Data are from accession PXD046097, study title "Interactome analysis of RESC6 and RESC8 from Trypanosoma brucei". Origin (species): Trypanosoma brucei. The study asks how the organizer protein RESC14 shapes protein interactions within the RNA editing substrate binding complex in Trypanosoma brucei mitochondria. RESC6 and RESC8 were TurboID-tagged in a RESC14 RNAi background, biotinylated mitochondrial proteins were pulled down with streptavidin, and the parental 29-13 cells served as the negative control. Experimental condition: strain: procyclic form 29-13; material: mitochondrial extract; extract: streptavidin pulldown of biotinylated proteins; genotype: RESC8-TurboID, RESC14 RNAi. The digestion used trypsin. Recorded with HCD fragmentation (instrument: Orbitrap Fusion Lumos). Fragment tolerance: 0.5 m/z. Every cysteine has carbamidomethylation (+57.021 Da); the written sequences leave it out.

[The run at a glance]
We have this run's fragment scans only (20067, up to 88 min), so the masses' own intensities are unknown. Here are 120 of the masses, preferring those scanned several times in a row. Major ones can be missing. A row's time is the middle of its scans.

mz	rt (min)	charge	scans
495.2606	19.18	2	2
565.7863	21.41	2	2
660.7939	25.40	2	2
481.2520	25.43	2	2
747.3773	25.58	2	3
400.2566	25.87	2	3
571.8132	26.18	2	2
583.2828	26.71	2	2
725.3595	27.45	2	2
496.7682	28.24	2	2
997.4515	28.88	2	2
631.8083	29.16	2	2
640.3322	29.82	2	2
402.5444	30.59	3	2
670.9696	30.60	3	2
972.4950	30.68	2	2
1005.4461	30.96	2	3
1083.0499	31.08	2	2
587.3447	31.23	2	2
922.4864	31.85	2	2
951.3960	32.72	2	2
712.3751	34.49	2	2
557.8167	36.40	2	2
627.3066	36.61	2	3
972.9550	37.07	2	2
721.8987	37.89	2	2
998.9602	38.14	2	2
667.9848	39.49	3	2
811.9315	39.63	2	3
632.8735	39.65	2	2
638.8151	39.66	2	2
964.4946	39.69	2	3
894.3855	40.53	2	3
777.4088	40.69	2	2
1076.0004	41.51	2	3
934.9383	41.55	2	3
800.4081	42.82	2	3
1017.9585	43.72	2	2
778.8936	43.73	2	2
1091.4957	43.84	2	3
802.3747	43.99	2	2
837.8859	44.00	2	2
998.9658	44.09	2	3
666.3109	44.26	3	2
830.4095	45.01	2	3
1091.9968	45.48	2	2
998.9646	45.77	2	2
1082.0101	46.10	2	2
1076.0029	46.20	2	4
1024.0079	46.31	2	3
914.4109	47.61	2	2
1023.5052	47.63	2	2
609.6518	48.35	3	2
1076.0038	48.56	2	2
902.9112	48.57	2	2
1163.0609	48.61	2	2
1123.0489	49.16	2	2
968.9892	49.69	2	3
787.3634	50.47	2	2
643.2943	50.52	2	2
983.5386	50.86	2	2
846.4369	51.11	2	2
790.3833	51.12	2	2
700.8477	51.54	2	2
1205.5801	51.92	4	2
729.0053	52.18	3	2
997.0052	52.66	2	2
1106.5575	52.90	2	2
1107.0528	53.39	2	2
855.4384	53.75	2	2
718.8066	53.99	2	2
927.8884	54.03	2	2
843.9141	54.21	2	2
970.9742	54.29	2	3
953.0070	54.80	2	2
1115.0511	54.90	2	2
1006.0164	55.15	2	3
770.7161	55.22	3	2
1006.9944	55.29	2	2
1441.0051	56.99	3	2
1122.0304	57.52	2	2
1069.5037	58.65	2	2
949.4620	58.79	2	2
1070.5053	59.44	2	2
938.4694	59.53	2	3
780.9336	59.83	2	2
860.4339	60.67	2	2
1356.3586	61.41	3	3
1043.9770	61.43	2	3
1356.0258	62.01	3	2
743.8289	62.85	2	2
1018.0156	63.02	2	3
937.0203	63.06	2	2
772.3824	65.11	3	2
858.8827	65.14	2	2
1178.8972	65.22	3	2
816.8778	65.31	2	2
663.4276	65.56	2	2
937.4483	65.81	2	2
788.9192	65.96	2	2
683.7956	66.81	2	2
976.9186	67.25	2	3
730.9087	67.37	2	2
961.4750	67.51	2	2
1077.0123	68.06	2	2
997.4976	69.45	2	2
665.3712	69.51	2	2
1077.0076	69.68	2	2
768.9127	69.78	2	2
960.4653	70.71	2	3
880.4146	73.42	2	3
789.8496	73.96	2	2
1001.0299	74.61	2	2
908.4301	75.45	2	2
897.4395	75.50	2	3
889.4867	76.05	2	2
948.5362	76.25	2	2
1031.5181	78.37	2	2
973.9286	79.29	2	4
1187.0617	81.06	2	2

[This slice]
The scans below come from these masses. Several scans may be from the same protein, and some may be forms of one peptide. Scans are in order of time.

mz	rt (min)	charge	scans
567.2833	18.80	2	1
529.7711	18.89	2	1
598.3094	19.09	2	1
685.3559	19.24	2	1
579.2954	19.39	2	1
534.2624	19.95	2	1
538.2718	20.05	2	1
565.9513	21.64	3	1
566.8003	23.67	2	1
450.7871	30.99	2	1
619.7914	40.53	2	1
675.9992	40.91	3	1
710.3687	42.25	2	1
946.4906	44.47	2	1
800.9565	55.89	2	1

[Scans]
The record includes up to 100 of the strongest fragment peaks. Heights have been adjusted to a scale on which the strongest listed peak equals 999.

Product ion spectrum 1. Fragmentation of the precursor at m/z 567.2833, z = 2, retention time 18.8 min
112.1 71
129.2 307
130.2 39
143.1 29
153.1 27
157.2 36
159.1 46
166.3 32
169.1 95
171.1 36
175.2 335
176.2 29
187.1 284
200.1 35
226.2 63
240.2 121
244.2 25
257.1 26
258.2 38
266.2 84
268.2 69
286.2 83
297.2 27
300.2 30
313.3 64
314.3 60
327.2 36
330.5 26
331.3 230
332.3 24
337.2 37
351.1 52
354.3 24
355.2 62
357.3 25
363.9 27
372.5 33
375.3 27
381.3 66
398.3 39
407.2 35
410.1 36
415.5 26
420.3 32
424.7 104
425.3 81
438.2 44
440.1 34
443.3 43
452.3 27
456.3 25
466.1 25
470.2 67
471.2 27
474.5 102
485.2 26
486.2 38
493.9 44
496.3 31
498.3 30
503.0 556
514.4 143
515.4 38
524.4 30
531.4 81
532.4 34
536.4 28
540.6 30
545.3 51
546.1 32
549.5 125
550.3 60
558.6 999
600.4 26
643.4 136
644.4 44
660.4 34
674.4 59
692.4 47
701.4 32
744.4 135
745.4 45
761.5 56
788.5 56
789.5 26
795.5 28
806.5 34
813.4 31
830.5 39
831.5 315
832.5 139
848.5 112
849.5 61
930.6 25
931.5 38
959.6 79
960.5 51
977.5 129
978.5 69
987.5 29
Interpreted peaks: 175.2 is y1 +R | 331.3 is y2 +R | 531.4 is y4 +AE | 660.4 is y5 +E | 761.5 is y6 +T | 848.5 is y7 +S | 424.7 is y7^2 | 474.5 is y8^2 +V | 503.0 is y9^2 +G | 187.1 is b2 +EG | 286.2 is b3 +V | 674.4 is b7 | 959.6 is b9 +ER | 157.2 is y1-H2O | 313.3 is y2-H2O | 443.3 is y3-NH3 | 514.4 is y4-NH3 | 643.4 is y5-NH3 | 744.4 is y6-NH3 | 830.5 is y7-H2O | 831.5 is y7-NH3 | 930.6 is y8-NH3 | 987.5 is y9-NH3 | 169.1 is b2-H2O | 268.2 is b3-H2O | 355.2 is b4-H2O | 456.3 is b5-H2O | 159.1 is a2 | 258.2 is a3 | 558.6 is parent-H2O^2 | 515.4 is y4-NH3 M+1 | 532.4 is y4 M+1 | 644.4 is y5-NH3 M+1 | 745.4 is y6-NH3 M+1 | 832.5 is y7-NH3 M+1 | 849.5 is y7 M+1 | 960.5 is b9 M+1
Best candidate: EGVSTEAERR
Estimated probability: 0.99
From: Kinteoplast poly(A) polymerase complex 1 subunit (Tb11.01.7510, Q381K1)

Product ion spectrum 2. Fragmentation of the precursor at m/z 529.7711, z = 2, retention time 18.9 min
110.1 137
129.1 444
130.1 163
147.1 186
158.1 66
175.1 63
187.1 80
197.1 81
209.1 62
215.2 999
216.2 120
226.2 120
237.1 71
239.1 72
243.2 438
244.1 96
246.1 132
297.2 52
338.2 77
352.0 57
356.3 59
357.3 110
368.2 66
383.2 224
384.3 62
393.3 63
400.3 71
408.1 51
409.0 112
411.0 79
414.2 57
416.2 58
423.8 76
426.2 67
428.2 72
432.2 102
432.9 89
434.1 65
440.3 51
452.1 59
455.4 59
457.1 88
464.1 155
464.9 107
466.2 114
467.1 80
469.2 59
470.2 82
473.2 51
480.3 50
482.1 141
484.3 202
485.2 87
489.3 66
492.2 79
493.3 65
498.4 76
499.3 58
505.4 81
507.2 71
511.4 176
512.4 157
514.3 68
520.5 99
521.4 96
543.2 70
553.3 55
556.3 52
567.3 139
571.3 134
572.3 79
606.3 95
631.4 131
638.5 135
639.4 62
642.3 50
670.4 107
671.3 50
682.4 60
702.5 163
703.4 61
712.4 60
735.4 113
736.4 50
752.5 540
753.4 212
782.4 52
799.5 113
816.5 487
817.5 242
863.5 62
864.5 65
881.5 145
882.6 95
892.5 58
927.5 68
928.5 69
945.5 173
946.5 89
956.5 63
Interpreted peaks: 147.1 is y1 +K | 246.1 is y2 +V | 383.2 is y3 +H | 484.3 is y4 +T | 631.4 is y5 +M(+15.99) | 702.5 is y6 +A | 816.5 is y7 +N | 409.0 is y7^2 | 945.5 is y8 +E | 243.2 is b2 +LE | 357.3 is b3 +N | 129.1 is y1-H2O | 799.5 is y7-NH3 | 927.5 is y8-H2O | 928.5 is y8-NH3 | 215.2 is a2 | 110.1 is immonium H | 384.3 is y3 M+1 | 485.2 is y4 M+1 | 703.4 is y6 M+1 | 817.5 is y7 M+1 | 946.5 is y8 M+1
Best candidate: LENAM(+15.99)THVK
Estimated probability: 0.99
From: Kinteoplast poly(A) polymerase complex 1 subunit (Tb11.01.7510, Q381K1)

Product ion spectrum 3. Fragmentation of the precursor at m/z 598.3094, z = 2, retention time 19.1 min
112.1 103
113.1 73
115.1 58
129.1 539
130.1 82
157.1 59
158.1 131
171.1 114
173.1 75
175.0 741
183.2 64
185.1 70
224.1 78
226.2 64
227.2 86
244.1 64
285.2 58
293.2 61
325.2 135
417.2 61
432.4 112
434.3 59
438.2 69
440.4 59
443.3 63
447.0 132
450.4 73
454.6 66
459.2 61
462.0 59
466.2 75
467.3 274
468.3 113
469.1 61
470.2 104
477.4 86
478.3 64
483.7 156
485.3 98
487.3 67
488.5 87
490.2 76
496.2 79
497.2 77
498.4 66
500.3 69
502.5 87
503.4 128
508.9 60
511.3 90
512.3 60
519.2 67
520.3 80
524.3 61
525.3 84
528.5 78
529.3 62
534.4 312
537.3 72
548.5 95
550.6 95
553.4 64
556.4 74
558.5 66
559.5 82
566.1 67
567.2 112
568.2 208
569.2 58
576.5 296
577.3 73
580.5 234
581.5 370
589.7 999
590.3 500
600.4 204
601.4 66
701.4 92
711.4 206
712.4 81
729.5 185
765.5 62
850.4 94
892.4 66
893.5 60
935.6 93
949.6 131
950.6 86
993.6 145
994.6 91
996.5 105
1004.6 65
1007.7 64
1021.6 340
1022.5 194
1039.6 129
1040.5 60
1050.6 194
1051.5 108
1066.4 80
Interpreted peaks: 175.0 is y1 +R | 467.3 is y3 +YE | 434.3 is y6^2 +RDE | 483.7 is y7^2 +V | 534.4 is y8^2 +T | 485.3 is b4 | 600.4 is b5 +D | 729.5 is b6 +E | 892.4 is b7 +Y | 447.0 is b7^2 | 1021.6 is b8 +E | 511.3 is b8^2 | 157.1 is y1-H2O | 850.4 is y6-NH3 | 1050.6 is y8-NH3 | 701.4 is a6 | 711.4 is y5 or b6-H2O | 589.7 is parent-H2O^2 | 468.3 is y3 M+1 | 601.4 is b5 M+1 | 1022.5 is b8 M+1 | 1051.5 is y8-NH3 M+1
Best candidate: KTVRDEYER
Estimated probability: 0.99
From: Kinteoplast poly(A) polymerase complex 1 subunit (Tb11.01.7510, Q381K1)

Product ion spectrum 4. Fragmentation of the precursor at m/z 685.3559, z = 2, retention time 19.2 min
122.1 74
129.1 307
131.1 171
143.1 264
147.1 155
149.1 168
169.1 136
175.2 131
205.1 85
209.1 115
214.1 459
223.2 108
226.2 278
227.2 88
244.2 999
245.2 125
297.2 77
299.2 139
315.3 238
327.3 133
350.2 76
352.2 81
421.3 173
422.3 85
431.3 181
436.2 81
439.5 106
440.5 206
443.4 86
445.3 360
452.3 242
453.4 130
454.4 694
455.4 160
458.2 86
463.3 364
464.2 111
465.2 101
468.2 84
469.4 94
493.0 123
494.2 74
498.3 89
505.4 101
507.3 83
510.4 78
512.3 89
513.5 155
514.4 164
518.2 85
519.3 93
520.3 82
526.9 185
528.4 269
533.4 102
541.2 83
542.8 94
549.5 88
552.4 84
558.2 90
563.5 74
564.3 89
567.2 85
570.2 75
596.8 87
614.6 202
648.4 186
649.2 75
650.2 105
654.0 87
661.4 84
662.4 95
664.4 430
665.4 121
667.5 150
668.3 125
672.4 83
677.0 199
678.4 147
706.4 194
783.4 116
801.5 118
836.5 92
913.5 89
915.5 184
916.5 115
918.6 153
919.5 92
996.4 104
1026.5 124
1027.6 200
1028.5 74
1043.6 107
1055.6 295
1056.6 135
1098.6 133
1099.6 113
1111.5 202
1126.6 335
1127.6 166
Interpreted peaks: 147.1 is y1 +K | 244.2 is y2 +P | 315.3 is y3 +A | 452.3 is y4 +H | 567.2 is y5 +D | 664.4 is y6 +P | 801.5 is y7 +H | 915.5 is y8 +N | 1043.6 is y9 +Q | 143.1 is b2 +AA | 214.1 is b3 +A | 327.3 is b4 +L | 455.4 is b5 +Q | 706.4 is b7 +NH | 918.6 is b9 +PD | 1055.6 is b10 +H | 1126.6 is b11 +A | 129.1 is y1-H2O | 297.2 is y3-H2O | 1026.5 is y9-NH3 | 552.4 is b6-NH3 | 299.2 is a4 | 665.4 is y6 M+1 | 916.5 is y8 M+1 | 919.5 is b9 M+1 | 1056.6 is b10 M+1 | 1127.6 is b11 M+1
Best candidate: AAALQNHPDHAPK
Estimated probability: 0.99
From: Chaperone protein DNAJ, putative (Tb07.8P12.820, Q57U00)

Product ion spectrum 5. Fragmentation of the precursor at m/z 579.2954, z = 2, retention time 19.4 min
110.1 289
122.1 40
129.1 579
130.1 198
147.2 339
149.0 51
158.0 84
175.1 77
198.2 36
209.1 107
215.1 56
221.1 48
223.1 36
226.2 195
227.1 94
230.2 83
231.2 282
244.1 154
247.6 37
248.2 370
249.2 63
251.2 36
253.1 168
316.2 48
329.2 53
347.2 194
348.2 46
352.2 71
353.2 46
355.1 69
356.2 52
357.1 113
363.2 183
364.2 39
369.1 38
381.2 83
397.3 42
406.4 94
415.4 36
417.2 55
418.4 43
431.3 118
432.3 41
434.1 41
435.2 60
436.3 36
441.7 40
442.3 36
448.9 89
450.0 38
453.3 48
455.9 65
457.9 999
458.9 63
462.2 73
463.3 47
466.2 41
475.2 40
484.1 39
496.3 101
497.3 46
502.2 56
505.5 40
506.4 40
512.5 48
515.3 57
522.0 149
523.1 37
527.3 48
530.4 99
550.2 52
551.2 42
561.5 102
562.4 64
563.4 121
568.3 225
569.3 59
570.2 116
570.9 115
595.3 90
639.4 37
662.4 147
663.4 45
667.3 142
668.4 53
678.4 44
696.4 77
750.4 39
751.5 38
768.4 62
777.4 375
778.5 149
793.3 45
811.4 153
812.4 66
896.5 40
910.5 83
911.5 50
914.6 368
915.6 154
Interpreted peaks: 147.2 is y1 +K | 248.2 is y2 +T | 347.2 is y3 +V | 462.2 is y4 +D | 563.4 is y5 +T | 662.4 is y6 +V | 777.4 is y7 +D | 914.6 is y8 +H | 457.9 is y8^2 | 522.0 is y9^2 +K | 244.1 is b2 +DK | 381.2 is b3 +H | 496.3 is b4 +D | 595.3 is b5 +V | 696.4 is b6 +T | 811.4 is b7 +D | 406.4 is b7^2 | 910.5 is b8 +V | 129.1 is y1-H2O | 230.2 is y2-H2O | 231.2 is y2-NH3 | 329.2 is y3-H2O | 896.5 is y8-H2O | 226.2 is b2-H2O | 363.2 is b3-H2O | 678.4 is b6-H2O | 793.3 is b7-H2O | 110.1 is immonium H | 497.3 is b4 M+1 | 663.4 is y6 M+1 | 778.5 is y7 M+1 | 812.4 is b7 M+1 | 911.5 is b8 M+1 | 915.6 is y8 M+1
Best candidate: DKHDVTDVTK
Estimated probability: 0.99
From: Mitochondrial SSU ribosomal protein (Tb11.02.0130, Q386Q7)

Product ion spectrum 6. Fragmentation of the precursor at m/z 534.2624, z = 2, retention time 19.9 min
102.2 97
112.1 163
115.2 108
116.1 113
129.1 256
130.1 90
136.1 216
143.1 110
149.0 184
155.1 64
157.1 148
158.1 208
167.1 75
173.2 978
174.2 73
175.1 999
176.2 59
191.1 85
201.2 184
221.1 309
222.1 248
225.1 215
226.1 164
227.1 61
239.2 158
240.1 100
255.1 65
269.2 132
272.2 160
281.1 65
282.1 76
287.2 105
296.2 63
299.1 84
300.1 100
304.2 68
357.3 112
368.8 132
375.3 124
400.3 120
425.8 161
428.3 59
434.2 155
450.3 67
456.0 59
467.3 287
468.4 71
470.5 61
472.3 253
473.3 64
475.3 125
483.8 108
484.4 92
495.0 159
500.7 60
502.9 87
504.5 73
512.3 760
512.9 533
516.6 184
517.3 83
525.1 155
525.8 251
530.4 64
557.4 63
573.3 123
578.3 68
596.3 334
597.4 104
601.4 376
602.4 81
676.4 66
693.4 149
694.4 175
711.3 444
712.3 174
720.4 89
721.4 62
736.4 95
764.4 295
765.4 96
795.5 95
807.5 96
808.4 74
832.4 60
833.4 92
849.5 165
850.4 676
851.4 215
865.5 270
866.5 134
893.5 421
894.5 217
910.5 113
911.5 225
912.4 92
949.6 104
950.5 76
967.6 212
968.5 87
Compared with scan 3, the neutral mass is about 128.09 Da lighter. Shared peaks include that scan's y1, y3, y6^2 and y7^2. Shifted by that mass: that scan's b4 to 357.3 (b3 here), b5 to 472.3 (b4 here), b6 to 601.4 (b5 here), b7 to 764.4 (b6 here), b8 to 893.5 (b7 here).
Interpreted peaks: 175.1 is y1 +R | 304.2 is y2 +E | 467.3 is y3 +Y | 596.3 is y4 +E | 711.3 is y5 +D | 434.2 is y6^2 +R | 483.8 is y7^2 +V | 201.2 is b2 +TV | 357.3 is b3 +R | 472.3 is b4 +D | 601.4 is b5 +E | 764.4 is b6 +Y | 893.5 is b7 +E | 158.1 is y1-NH3 | 287.2 is y2-NH3 | 450.3 is y3-NH3 | 578.3 is y4-H2O | 849.5 is y6-H2O | 850.4 is y6-NH3 | 173.2 is a2 | 136.1 is immonium Y | 468.4 is y3 M+1 | 473.3 is b4 M+1 | 597.4 is y4 M+1 | 602.4 is b5 M+1 | 712.3 is y5 M+1 | 765.4 is b6 M+1 | 851.4 is y6-NH3 M+1 | 894.5 is b7 M+1
Best candidate: TVRDEYER
Estimated probability: 0.99
From: Kinteoplast poly(A) polymerase complex 1 subunit (Tb11.01.7510, Q381K1)

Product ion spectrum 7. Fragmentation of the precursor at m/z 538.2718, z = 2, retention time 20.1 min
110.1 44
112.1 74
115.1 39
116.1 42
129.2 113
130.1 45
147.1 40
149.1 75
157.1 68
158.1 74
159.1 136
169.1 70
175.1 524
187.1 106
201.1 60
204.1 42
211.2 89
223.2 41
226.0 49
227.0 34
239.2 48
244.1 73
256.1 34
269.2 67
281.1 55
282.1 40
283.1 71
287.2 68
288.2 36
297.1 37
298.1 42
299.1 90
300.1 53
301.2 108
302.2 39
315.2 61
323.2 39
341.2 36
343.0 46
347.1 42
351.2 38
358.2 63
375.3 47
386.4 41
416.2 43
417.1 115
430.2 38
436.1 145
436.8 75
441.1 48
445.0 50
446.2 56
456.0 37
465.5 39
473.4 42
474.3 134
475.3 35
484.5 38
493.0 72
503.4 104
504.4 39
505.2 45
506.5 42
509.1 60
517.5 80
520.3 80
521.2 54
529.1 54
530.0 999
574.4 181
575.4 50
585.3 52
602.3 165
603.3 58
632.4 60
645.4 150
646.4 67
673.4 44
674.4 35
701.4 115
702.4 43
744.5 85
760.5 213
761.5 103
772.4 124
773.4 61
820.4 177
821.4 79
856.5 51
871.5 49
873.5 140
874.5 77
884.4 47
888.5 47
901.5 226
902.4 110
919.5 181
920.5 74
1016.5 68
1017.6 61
Interpreted peaks: 175.1 is y1 +R | 375.3 is y3 +AE | 474.3 is y4 +V | 820.4 is y7 +GCE | 919.5 is y8 +V | 256.1 is b2 +RV | 473.4 is b4 +GC | 602.3 is b5 +E | 701.4 is b6 +V | 772.4 is b7 +A | 901.5 is b8 +E | 158.1 is y1-NH3 | 358.2 is y3-NH3 | 239.2 is b2-NH3 | 884.4 is b8-NH3 | 129.2 is a1 | 574.4 is a5 | 744.5 is a7 | 873.5 is a8 | 475.3 is y4 M+1 | 702.4 is b6 M+1 | 773.4 is b7 M+1 | 821.4 is y7 M+1 | 920.5 is y8 M+1
Best candidate: RVGCEVAER
Estimated probability: 0.99
From: Kinteoplast poly(A) polymerase complex 1 subunit (Tb11.01.7510, Q381K1)

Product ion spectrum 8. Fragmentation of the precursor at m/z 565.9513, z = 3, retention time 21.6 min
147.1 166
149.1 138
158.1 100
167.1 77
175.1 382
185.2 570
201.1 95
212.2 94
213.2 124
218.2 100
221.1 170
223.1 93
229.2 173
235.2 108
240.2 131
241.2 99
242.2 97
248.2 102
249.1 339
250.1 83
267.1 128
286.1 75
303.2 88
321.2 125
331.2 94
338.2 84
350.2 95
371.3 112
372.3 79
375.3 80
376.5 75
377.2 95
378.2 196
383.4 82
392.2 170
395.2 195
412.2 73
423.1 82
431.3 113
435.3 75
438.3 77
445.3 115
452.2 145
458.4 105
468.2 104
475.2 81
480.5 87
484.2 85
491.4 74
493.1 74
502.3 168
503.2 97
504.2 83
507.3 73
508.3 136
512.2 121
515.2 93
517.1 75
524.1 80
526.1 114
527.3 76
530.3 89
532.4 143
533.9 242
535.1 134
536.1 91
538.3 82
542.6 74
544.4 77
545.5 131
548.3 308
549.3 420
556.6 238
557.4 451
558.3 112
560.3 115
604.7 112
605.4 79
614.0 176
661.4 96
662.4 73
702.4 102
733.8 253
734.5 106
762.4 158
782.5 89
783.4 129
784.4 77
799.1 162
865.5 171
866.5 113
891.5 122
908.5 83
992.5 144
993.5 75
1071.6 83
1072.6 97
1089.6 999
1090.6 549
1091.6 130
Interpreted peaks: 175.1 is y1 +R | 303.2 is y2 +Q | 431.3 is y3 +Q | 661.4 is y5 +TE | 762.4 is y6 +T | 891.5 is y7 +E | 992.5 is y8 +T | 1089.6 is y9 +P | 545.5 is y9^2 | 614.0 is y10^2 +H | 799.1 is y13^2 +LQE | 213.2 is b2 +VL | 286.1 is y2-NH3 | 185.2 is a2 | 993.5 is y8 M+1 | 1090.6 is y9 M+1
Best candidate: VLQEHPTETTEQQR
Estimated probability: 0.99
From: Kinteoplast poly(A) polymerase complex 1 subunit (Tb11.01.7510, Q381K1)

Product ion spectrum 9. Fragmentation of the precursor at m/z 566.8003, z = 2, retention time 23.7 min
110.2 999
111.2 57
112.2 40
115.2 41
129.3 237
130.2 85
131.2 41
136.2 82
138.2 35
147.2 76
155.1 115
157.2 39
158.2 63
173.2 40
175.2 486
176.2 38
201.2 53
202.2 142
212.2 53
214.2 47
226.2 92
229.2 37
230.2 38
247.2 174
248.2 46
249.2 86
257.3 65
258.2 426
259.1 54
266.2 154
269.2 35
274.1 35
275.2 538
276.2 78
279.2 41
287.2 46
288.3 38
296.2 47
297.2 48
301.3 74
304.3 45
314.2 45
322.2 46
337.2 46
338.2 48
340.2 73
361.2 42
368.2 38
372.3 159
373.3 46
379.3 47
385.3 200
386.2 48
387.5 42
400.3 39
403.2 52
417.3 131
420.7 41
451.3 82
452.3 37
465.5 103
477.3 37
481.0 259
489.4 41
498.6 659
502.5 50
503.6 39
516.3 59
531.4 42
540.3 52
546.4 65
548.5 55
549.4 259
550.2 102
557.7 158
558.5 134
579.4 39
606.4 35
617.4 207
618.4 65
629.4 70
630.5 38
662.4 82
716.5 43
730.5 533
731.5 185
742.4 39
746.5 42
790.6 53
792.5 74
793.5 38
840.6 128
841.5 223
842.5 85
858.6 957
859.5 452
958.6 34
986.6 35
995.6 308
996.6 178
Interpreted peaks: 175.2 is y1 +R | 304.3 is y2 +E | 417.3 is y3 +I | 546.4 is y4 +E | 617.4 is y5 +A | 730.5 is y6 +L | 858.6 is y7 +Q | 995.6 is y8 +H | 498.6 is y8^2 | 275.2 is b2 +HH | 403.2 is b3 +Q | 516.3 is b4 +L | 716.5 is b6 +AE | 958.6 is b8 +IE | 157.2 is y1-H2O | 158.2 is y1-NH3 | 287.2 is y2-NH3 | 400.3 is y3-NH3 | 840.6 is y7-H2O | 841.5 is y7-NH3 | 257.3 is b2-H2O | 385.3 is b3-H2O | 247.2 is a2 | 557.7 is parent-H2O^2 | 618.4 is y5 M+1 | 731.5 is y6 M+1 | 842.5 is y7-NH3 M+1 | 859.5 is y7 M+1 | 996.6 is y8 M+1
Best candidate: HHQLAEIER
Estimated probability: 0.99
From: Kinteoplast poly(A) polymerase complex 1 subunit (Tb11.01.7510, Q381K1)

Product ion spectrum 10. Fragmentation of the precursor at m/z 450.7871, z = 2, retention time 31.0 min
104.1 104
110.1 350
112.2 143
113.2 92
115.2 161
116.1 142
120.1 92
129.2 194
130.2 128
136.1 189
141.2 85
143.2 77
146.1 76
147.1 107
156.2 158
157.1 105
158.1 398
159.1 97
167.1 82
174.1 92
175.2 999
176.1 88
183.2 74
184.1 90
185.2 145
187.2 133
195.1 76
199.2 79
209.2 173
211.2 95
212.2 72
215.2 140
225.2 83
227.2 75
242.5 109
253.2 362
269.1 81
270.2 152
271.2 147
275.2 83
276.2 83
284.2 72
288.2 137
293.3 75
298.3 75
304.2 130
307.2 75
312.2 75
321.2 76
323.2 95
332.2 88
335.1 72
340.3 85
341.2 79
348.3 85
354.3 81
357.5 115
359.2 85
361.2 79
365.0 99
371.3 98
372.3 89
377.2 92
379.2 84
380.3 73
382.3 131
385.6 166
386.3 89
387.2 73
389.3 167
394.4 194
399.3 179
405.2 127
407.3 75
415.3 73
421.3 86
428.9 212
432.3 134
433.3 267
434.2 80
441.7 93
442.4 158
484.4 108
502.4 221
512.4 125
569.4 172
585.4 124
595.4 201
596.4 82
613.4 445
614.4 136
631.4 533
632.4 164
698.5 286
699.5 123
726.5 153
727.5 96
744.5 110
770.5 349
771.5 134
Interpreted peaks: 175.2 is y1 +R | 288.2 is y2 +L | 389.3 is y3 +T | 502.4 is y4 +I | 631.4 is y5 +E | 270.2 is b2 +IR | 399.3 is b3 +E | 512.4 is b4 +I | 613.4 is b5 +T | 726.5 is b6 +L | 158.1 is y1-NH3 | 770.5 is y6-NH3 | 253.2 is b2-NH3 | 382.3 is b3-NH3 | 595.4 is b5-H2O | 371.3 is a3 or y3-H2O | 484.4 is y4-H2O or a4 | 632.4 is y5 M+1 | 771.5 is y6-NH3 M+1
Best candidate: IREITLR
Estimated probability: 0.99
From: Kinteoplast poly(A) polymerase complex 1 subunit (Tb11.01.7510, Q381K1)

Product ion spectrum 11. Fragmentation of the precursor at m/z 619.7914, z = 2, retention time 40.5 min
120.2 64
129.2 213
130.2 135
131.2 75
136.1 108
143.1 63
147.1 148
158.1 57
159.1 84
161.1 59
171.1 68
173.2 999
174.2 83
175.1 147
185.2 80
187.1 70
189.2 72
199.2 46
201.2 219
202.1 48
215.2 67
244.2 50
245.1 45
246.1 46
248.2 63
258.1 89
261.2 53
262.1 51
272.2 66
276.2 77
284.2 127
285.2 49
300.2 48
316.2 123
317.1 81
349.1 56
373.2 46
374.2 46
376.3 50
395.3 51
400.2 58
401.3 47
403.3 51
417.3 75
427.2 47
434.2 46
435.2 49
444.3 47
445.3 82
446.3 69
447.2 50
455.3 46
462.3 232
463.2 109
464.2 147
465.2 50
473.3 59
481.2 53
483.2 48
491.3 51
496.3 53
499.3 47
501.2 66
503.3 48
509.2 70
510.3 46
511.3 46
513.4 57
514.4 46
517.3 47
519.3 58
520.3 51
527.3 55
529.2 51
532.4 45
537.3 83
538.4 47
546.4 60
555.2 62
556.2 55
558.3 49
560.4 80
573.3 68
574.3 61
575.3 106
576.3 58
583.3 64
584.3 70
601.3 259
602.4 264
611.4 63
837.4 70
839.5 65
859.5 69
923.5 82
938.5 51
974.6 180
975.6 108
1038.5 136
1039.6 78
Interpreted peaks: 147.1 is y1 +K | 276.2 is y2 +E | 462.3 is y3 +W | 575.3 is y4 +I | 923.5 is y7 +SNM(+15.99) | 1038.5 is y8 +D | 201.2 is b2 +SL | 316.2 is b3 +D | 403.3 is b4 +S | 517.3 is b5 +N | 129.2 is y1-H2O | 258.1 is y2-H2O | 444.3 is y3-H2O | 445.3 is y3-NH3 | 558.3 is y4-NH3 | 499.3 is b5-H2O | 173.2 is a2 | 159.1 is immonium W | 1039.6 is y8 M+1
Best candidate: SLDSNM(+15.99)IWEK
Estimated probability: 0.99
From: Mitochondrial SSU ribosomal protein (Tb11.02.0130, Q386Q7)

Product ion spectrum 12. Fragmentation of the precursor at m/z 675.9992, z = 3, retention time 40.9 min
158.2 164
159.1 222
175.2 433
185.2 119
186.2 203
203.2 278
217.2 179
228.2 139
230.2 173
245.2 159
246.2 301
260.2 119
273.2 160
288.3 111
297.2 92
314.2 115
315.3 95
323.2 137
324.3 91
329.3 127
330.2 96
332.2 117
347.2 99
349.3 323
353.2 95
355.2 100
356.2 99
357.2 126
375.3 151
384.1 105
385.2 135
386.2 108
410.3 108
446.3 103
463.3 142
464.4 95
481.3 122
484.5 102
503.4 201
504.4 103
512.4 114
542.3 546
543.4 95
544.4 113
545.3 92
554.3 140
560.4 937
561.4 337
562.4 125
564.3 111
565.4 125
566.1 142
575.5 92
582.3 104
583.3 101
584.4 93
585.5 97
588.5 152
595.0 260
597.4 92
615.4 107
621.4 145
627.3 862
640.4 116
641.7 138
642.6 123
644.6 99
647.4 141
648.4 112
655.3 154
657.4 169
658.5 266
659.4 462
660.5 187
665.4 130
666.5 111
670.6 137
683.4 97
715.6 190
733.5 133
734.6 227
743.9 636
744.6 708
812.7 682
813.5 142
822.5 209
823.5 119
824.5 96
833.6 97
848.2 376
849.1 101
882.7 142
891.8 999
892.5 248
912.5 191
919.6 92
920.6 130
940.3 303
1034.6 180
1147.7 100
Interpreted peaks: 175.2 is y1 +R | 349.3 is y3 +SS | 565.4 is y5 +TD | 912.5 is y8 +PYS | 585.5 is y10^2 +TR | 715.6 is y12^2 +FL | 743.9 is y13^2 +G | 812.7 is y14^2 +H | 542.3 is y14^3 | 848.2 is y15^2 +A | 891.8 is y16^2 +S | 940.3 is y17^2 +P | 627.3 is y17^3 | 245.2 is b2 +FP | 332.2 is b3 +S | 560.4 is b15^3 | 158.2 is y1-NH3 | 446.3 is y4-H2O | 314.2 is b3-H2O | 385.2 is b4-H2O | 217.2 is a2 | 512.4 is a5 | 597.4 is b6 or b11-H2O^2
Best candidate: FPSAHGFLTRPYSTDSSR
Estimated probability: 0.99
From: Mitochondrial SSU ribosomal protein (Tb11.02.0130, Q386Q7)

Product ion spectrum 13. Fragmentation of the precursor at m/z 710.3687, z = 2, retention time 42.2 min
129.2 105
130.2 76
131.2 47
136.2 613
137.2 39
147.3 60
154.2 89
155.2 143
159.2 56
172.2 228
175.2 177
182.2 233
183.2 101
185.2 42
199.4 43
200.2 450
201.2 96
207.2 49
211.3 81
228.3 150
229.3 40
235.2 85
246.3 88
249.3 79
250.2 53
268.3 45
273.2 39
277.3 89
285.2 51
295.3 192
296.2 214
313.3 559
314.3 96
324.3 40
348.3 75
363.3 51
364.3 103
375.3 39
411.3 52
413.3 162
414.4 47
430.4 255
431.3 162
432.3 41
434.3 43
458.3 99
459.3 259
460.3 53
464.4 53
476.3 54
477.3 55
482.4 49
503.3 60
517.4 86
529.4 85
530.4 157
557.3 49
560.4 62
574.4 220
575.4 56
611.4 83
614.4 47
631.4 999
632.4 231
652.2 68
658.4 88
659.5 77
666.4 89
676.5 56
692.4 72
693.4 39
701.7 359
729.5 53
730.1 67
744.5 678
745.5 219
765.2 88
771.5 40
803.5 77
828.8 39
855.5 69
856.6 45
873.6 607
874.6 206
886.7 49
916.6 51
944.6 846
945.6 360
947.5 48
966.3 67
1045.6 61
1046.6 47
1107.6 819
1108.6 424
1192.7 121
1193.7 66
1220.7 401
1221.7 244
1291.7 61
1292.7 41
Interpreted peaks: 175.2 is y1 +R | 246.3 is y2 +A | 430.4 is y4 +PS | 517.4 is y5 +S | 574.4 is y6 +G | 631.4 is y7 +G | 744.5 is y8 +L | 873.6 is y9 +E | 944.6 is y10 +A | 1107.6 is y11 +Y | 1220.7 is y12 +L | 1291.7 is y13 +A | 200.2 is b2 +QA | 313.3 is b3 +L | 476.3 is b4 +Y | 676.5 is b6 +AE | 228.3 is y2-H2O | 413.3 is y4-NH3 | 557.3 is y6-NH3 | 614.4 is y7-NH3 | 855.5 is y9-H2O | 182.2 is b2-H2O | 295.3 is b3-H2O | 296.2 is b3-NH3 | 458.3 is b4-H2O | 459.3 is b4-NH3 | 529.4 is b5-H2O | 530.4 is b5-NH3 | 658.4 is b6-H2O | 771.5 is b7-H2O | 172.2 is a2 | 285.2 is a3 | 701.7 is parent-H2O^2 | 136.2 is immonium Y | 414.4 is y4-NH3 M+1 | 460.3 is b4-NH3 M+1 | 575.4 is y6 M+1 | 632.4 is y7 M+1 | 745.5 is y8 M+1 | 874.6 is y9 M+1 | 945.6 is y10 M+1 | 1108.6 is y11 M+1 | 1221.7 is y12 M+1 | 1292.7 is y13 M+1
Best candidate: QALYAELGGSPSAR
Estimated probability: 0.99
From: Kinteoplast poly(A) polymerase complex 1 subunit (Tb11.01.7510, Q381K1)

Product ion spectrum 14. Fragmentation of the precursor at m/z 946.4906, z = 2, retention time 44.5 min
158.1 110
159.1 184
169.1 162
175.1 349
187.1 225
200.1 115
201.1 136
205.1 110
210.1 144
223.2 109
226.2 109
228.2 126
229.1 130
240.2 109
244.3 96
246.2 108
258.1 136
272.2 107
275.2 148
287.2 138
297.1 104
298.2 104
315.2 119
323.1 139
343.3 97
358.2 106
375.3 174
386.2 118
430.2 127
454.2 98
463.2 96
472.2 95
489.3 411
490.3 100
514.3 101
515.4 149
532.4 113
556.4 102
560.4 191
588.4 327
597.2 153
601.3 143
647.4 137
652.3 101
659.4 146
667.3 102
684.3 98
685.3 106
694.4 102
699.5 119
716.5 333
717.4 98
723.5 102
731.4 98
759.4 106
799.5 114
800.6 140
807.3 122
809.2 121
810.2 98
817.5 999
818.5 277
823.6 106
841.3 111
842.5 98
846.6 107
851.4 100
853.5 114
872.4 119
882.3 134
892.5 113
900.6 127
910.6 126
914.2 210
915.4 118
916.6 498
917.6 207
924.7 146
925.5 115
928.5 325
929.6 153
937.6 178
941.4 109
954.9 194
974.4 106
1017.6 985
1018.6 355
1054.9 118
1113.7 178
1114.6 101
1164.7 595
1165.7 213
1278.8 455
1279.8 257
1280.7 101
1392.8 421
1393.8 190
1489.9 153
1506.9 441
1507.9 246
Interpreted peaks: 175.1 is y1 +R | 375.3 is y3 +SL | 489.3 is y4 +N | 588.4 is y5 +V | 716.5 is y6 +Q | 817.5 is y7 +T | 916.6 is y8 +V | 1017.6 is y9 +T | 1164.7 is y10 +F | 1278.8 is y11 +N | 1392.8 is y12 +N | 1506.9 is y13 +N | 853.5 is y15^2 +AQ | 187.1 is b2 +VS | 258.1 is b3 +A | 386.2 is b4 +Q | 699.5 is y6-NH3 | 799.5 is y7-H2O | 169.1 is b2-H2O | 240.2 is b3-H2O | 159.1 is a2 | 358.2 is a4 or y3-NH3 | 472.2 is a5 or y4-NH3 | 937.6 is parent-H2O^2 | 490.3 is y4 M+1 | 717.4 is y6 M+1 | 818.5 is y7 M+1 | 917.6 is y8 M+1 | 1018.6 is y9 M+1 | 1165.7 is y10 M+1 | 1279.8 is y11 M+1 | 1393.8 is y12 M+1 | 1507.9 is y13 M+1
Best candidate: VSAQNNNFTVTQVNSLR
Estimated probability: 0.99
From: AMP deaminase, putative (Tb11.02.1340, Q386C9)

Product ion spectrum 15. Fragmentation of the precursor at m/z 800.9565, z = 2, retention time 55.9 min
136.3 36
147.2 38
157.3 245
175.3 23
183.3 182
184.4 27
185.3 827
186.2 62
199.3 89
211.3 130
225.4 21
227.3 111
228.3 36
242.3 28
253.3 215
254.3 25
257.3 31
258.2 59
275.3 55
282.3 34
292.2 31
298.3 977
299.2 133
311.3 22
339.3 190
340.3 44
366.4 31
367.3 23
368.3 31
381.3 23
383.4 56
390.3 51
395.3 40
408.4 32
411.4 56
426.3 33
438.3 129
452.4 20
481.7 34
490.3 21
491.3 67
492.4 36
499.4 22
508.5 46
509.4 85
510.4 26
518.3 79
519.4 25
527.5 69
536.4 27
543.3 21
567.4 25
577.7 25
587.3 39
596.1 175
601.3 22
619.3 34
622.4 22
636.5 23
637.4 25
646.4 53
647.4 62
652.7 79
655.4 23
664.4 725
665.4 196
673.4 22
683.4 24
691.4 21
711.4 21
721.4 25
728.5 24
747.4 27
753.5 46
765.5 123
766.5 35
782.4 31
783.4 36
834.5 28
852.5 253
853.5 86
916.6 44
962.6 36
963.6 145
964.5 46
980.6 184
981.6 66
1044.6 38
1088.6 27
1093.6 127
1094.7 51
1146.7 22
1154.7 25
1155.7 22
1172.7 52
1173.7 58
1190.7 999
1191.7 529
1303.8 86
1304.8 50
Interpreted peaks: 147.2 is y1 +K | 275.3 is y2 +Q | 438.3 is y3 +Y | 567.4 is y4 +E | 664.4 is y5 +P | 765.5 is y6 +T | 852.5 is y7 +S | 980.6 is y8 +Q | 1093.6 is y9 +L | 1190.7 is y10 +P | 596.1 is y10^2 | 1303.8 is y11 +L | 185.3 is b2 +AL | 298.3 is b3 +L | 411.4 is b4 +L | 508.5 is b5 +P | 257.3 is y2-H2O | 258.2 is y2-NH3 | 646.4 is y5-H2O | 647.4 is y5-NH3 | 747.4 is y6-H2O | 834.5 is y7-H2O | 962.6 is y8-H2O | 963.6 is y8-NH3 | 1172.7 is y10-H2O | 1173.7 is y10-NH3 | 1146.7 is b11-NH3 | 157.3 is a2 | 383.4 is a4 | 136.3 is immonium Y | 665.4 is y5 M+1 | 766.5 is y6 M+1 | 853.5 is y7 M+1 | 964.5 is y8-NH3 M+1 | 981.6 is y8 M+1 | 1094.7 is y9 M+1 | 1191.7 is y10 M+1 | 1304.8 is y11 M+1
Best candidate: ALLLPLQSTPEYQK
Estimated probability: 0.99
From: Kinteoplast poly(A) polymerase complex 1 subunit (Tb11.01.7510, Q381K1)

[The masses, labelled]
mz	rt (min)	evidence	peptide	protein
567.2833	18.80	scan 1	EGVSTEAERR	Kinteoplast poly(A) polymerase complex 1 subunit (Q381K1)
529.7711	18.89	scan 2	LENAM(+15.99)THVK	Kinteoplast poly(A) polymerase complex 1 subunit (Q381K1)
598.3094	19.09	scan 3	KTVRDEYER	Kinteoplast poly(A) polymerase complex 1 subunit (Q381K1)
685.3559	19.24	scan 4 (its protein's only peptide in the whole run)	AAALQNHPDHAPK	Tb07.8P12.820 (rests on one peptide)
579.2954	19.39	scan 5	DKHDVTDVTK	Mitochondrial SSU ribosomal protein (Q386Q7)
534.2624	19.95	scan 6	TVRDEYER	Kinteoplast poly(A) polymerase complex 1 subunit (Q381K1)
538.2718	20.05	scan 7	RVGCEVAER	Kinteoplast poly(A) polymerase complex 1 subunit (Q381K1)
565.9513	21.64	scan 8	VLQEHPTETTEQQR	Kinteoplast poly(A) polymerase complex 1 subunit (Q381K1)
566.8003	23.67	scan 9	HHQLAEIER	Kinteoplast poly(A) polymerase complex 1 subunit (Q381K1)
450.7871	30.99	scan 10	IREITLR	Kinteoplast poly(A) polymerase complex 1 subunit (Q381K1)
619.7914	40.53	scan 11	SLDSNM(+15.99)IWEK	Mitochondrial SSU ribosomal protein (Q386Q7)
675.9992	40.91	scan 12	FPSAHGFLTRPYSTDSSR	Mitochondrial SSU ribosomal protein (Q386Q7)
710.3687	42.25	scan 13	QALYAELGGSPSAR	Kinteoplast poly(A) polymerase complex 1 subunit (Q381K1)
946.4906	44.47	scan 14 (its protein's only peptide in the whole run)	VSAQNNNFTVTQVNSLR	AMP deaminase, putative (Q386C9) (rests on one peptide)
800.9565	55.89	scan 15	ALLLPLQSTPEYQK	Kinteoplast poly(A) polymerase complex 1 subunit (Q381K1)

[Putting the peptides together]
- Scans 1, 2, 3, 6, 7, 8, 9, 10, 13 and 15: 10 peptides of Kinteoplast poly(A) polymerase complex 1 subunit (Tb11.01.7510, Q381K1). These scans cover residues 48-61, 76-84, 111-124, 142-150, 189-197, 209-218, 255-263, 389-402 and 561-567 of its 754 residues.
- Scans 5, 11 and 12: 3 peptides of Mitochondrial SSU ribosomal protein (Tb11.02.0130, Q386Q7). These scans cover residues 215-224, 438-455 and 683-692 of its 747 residues.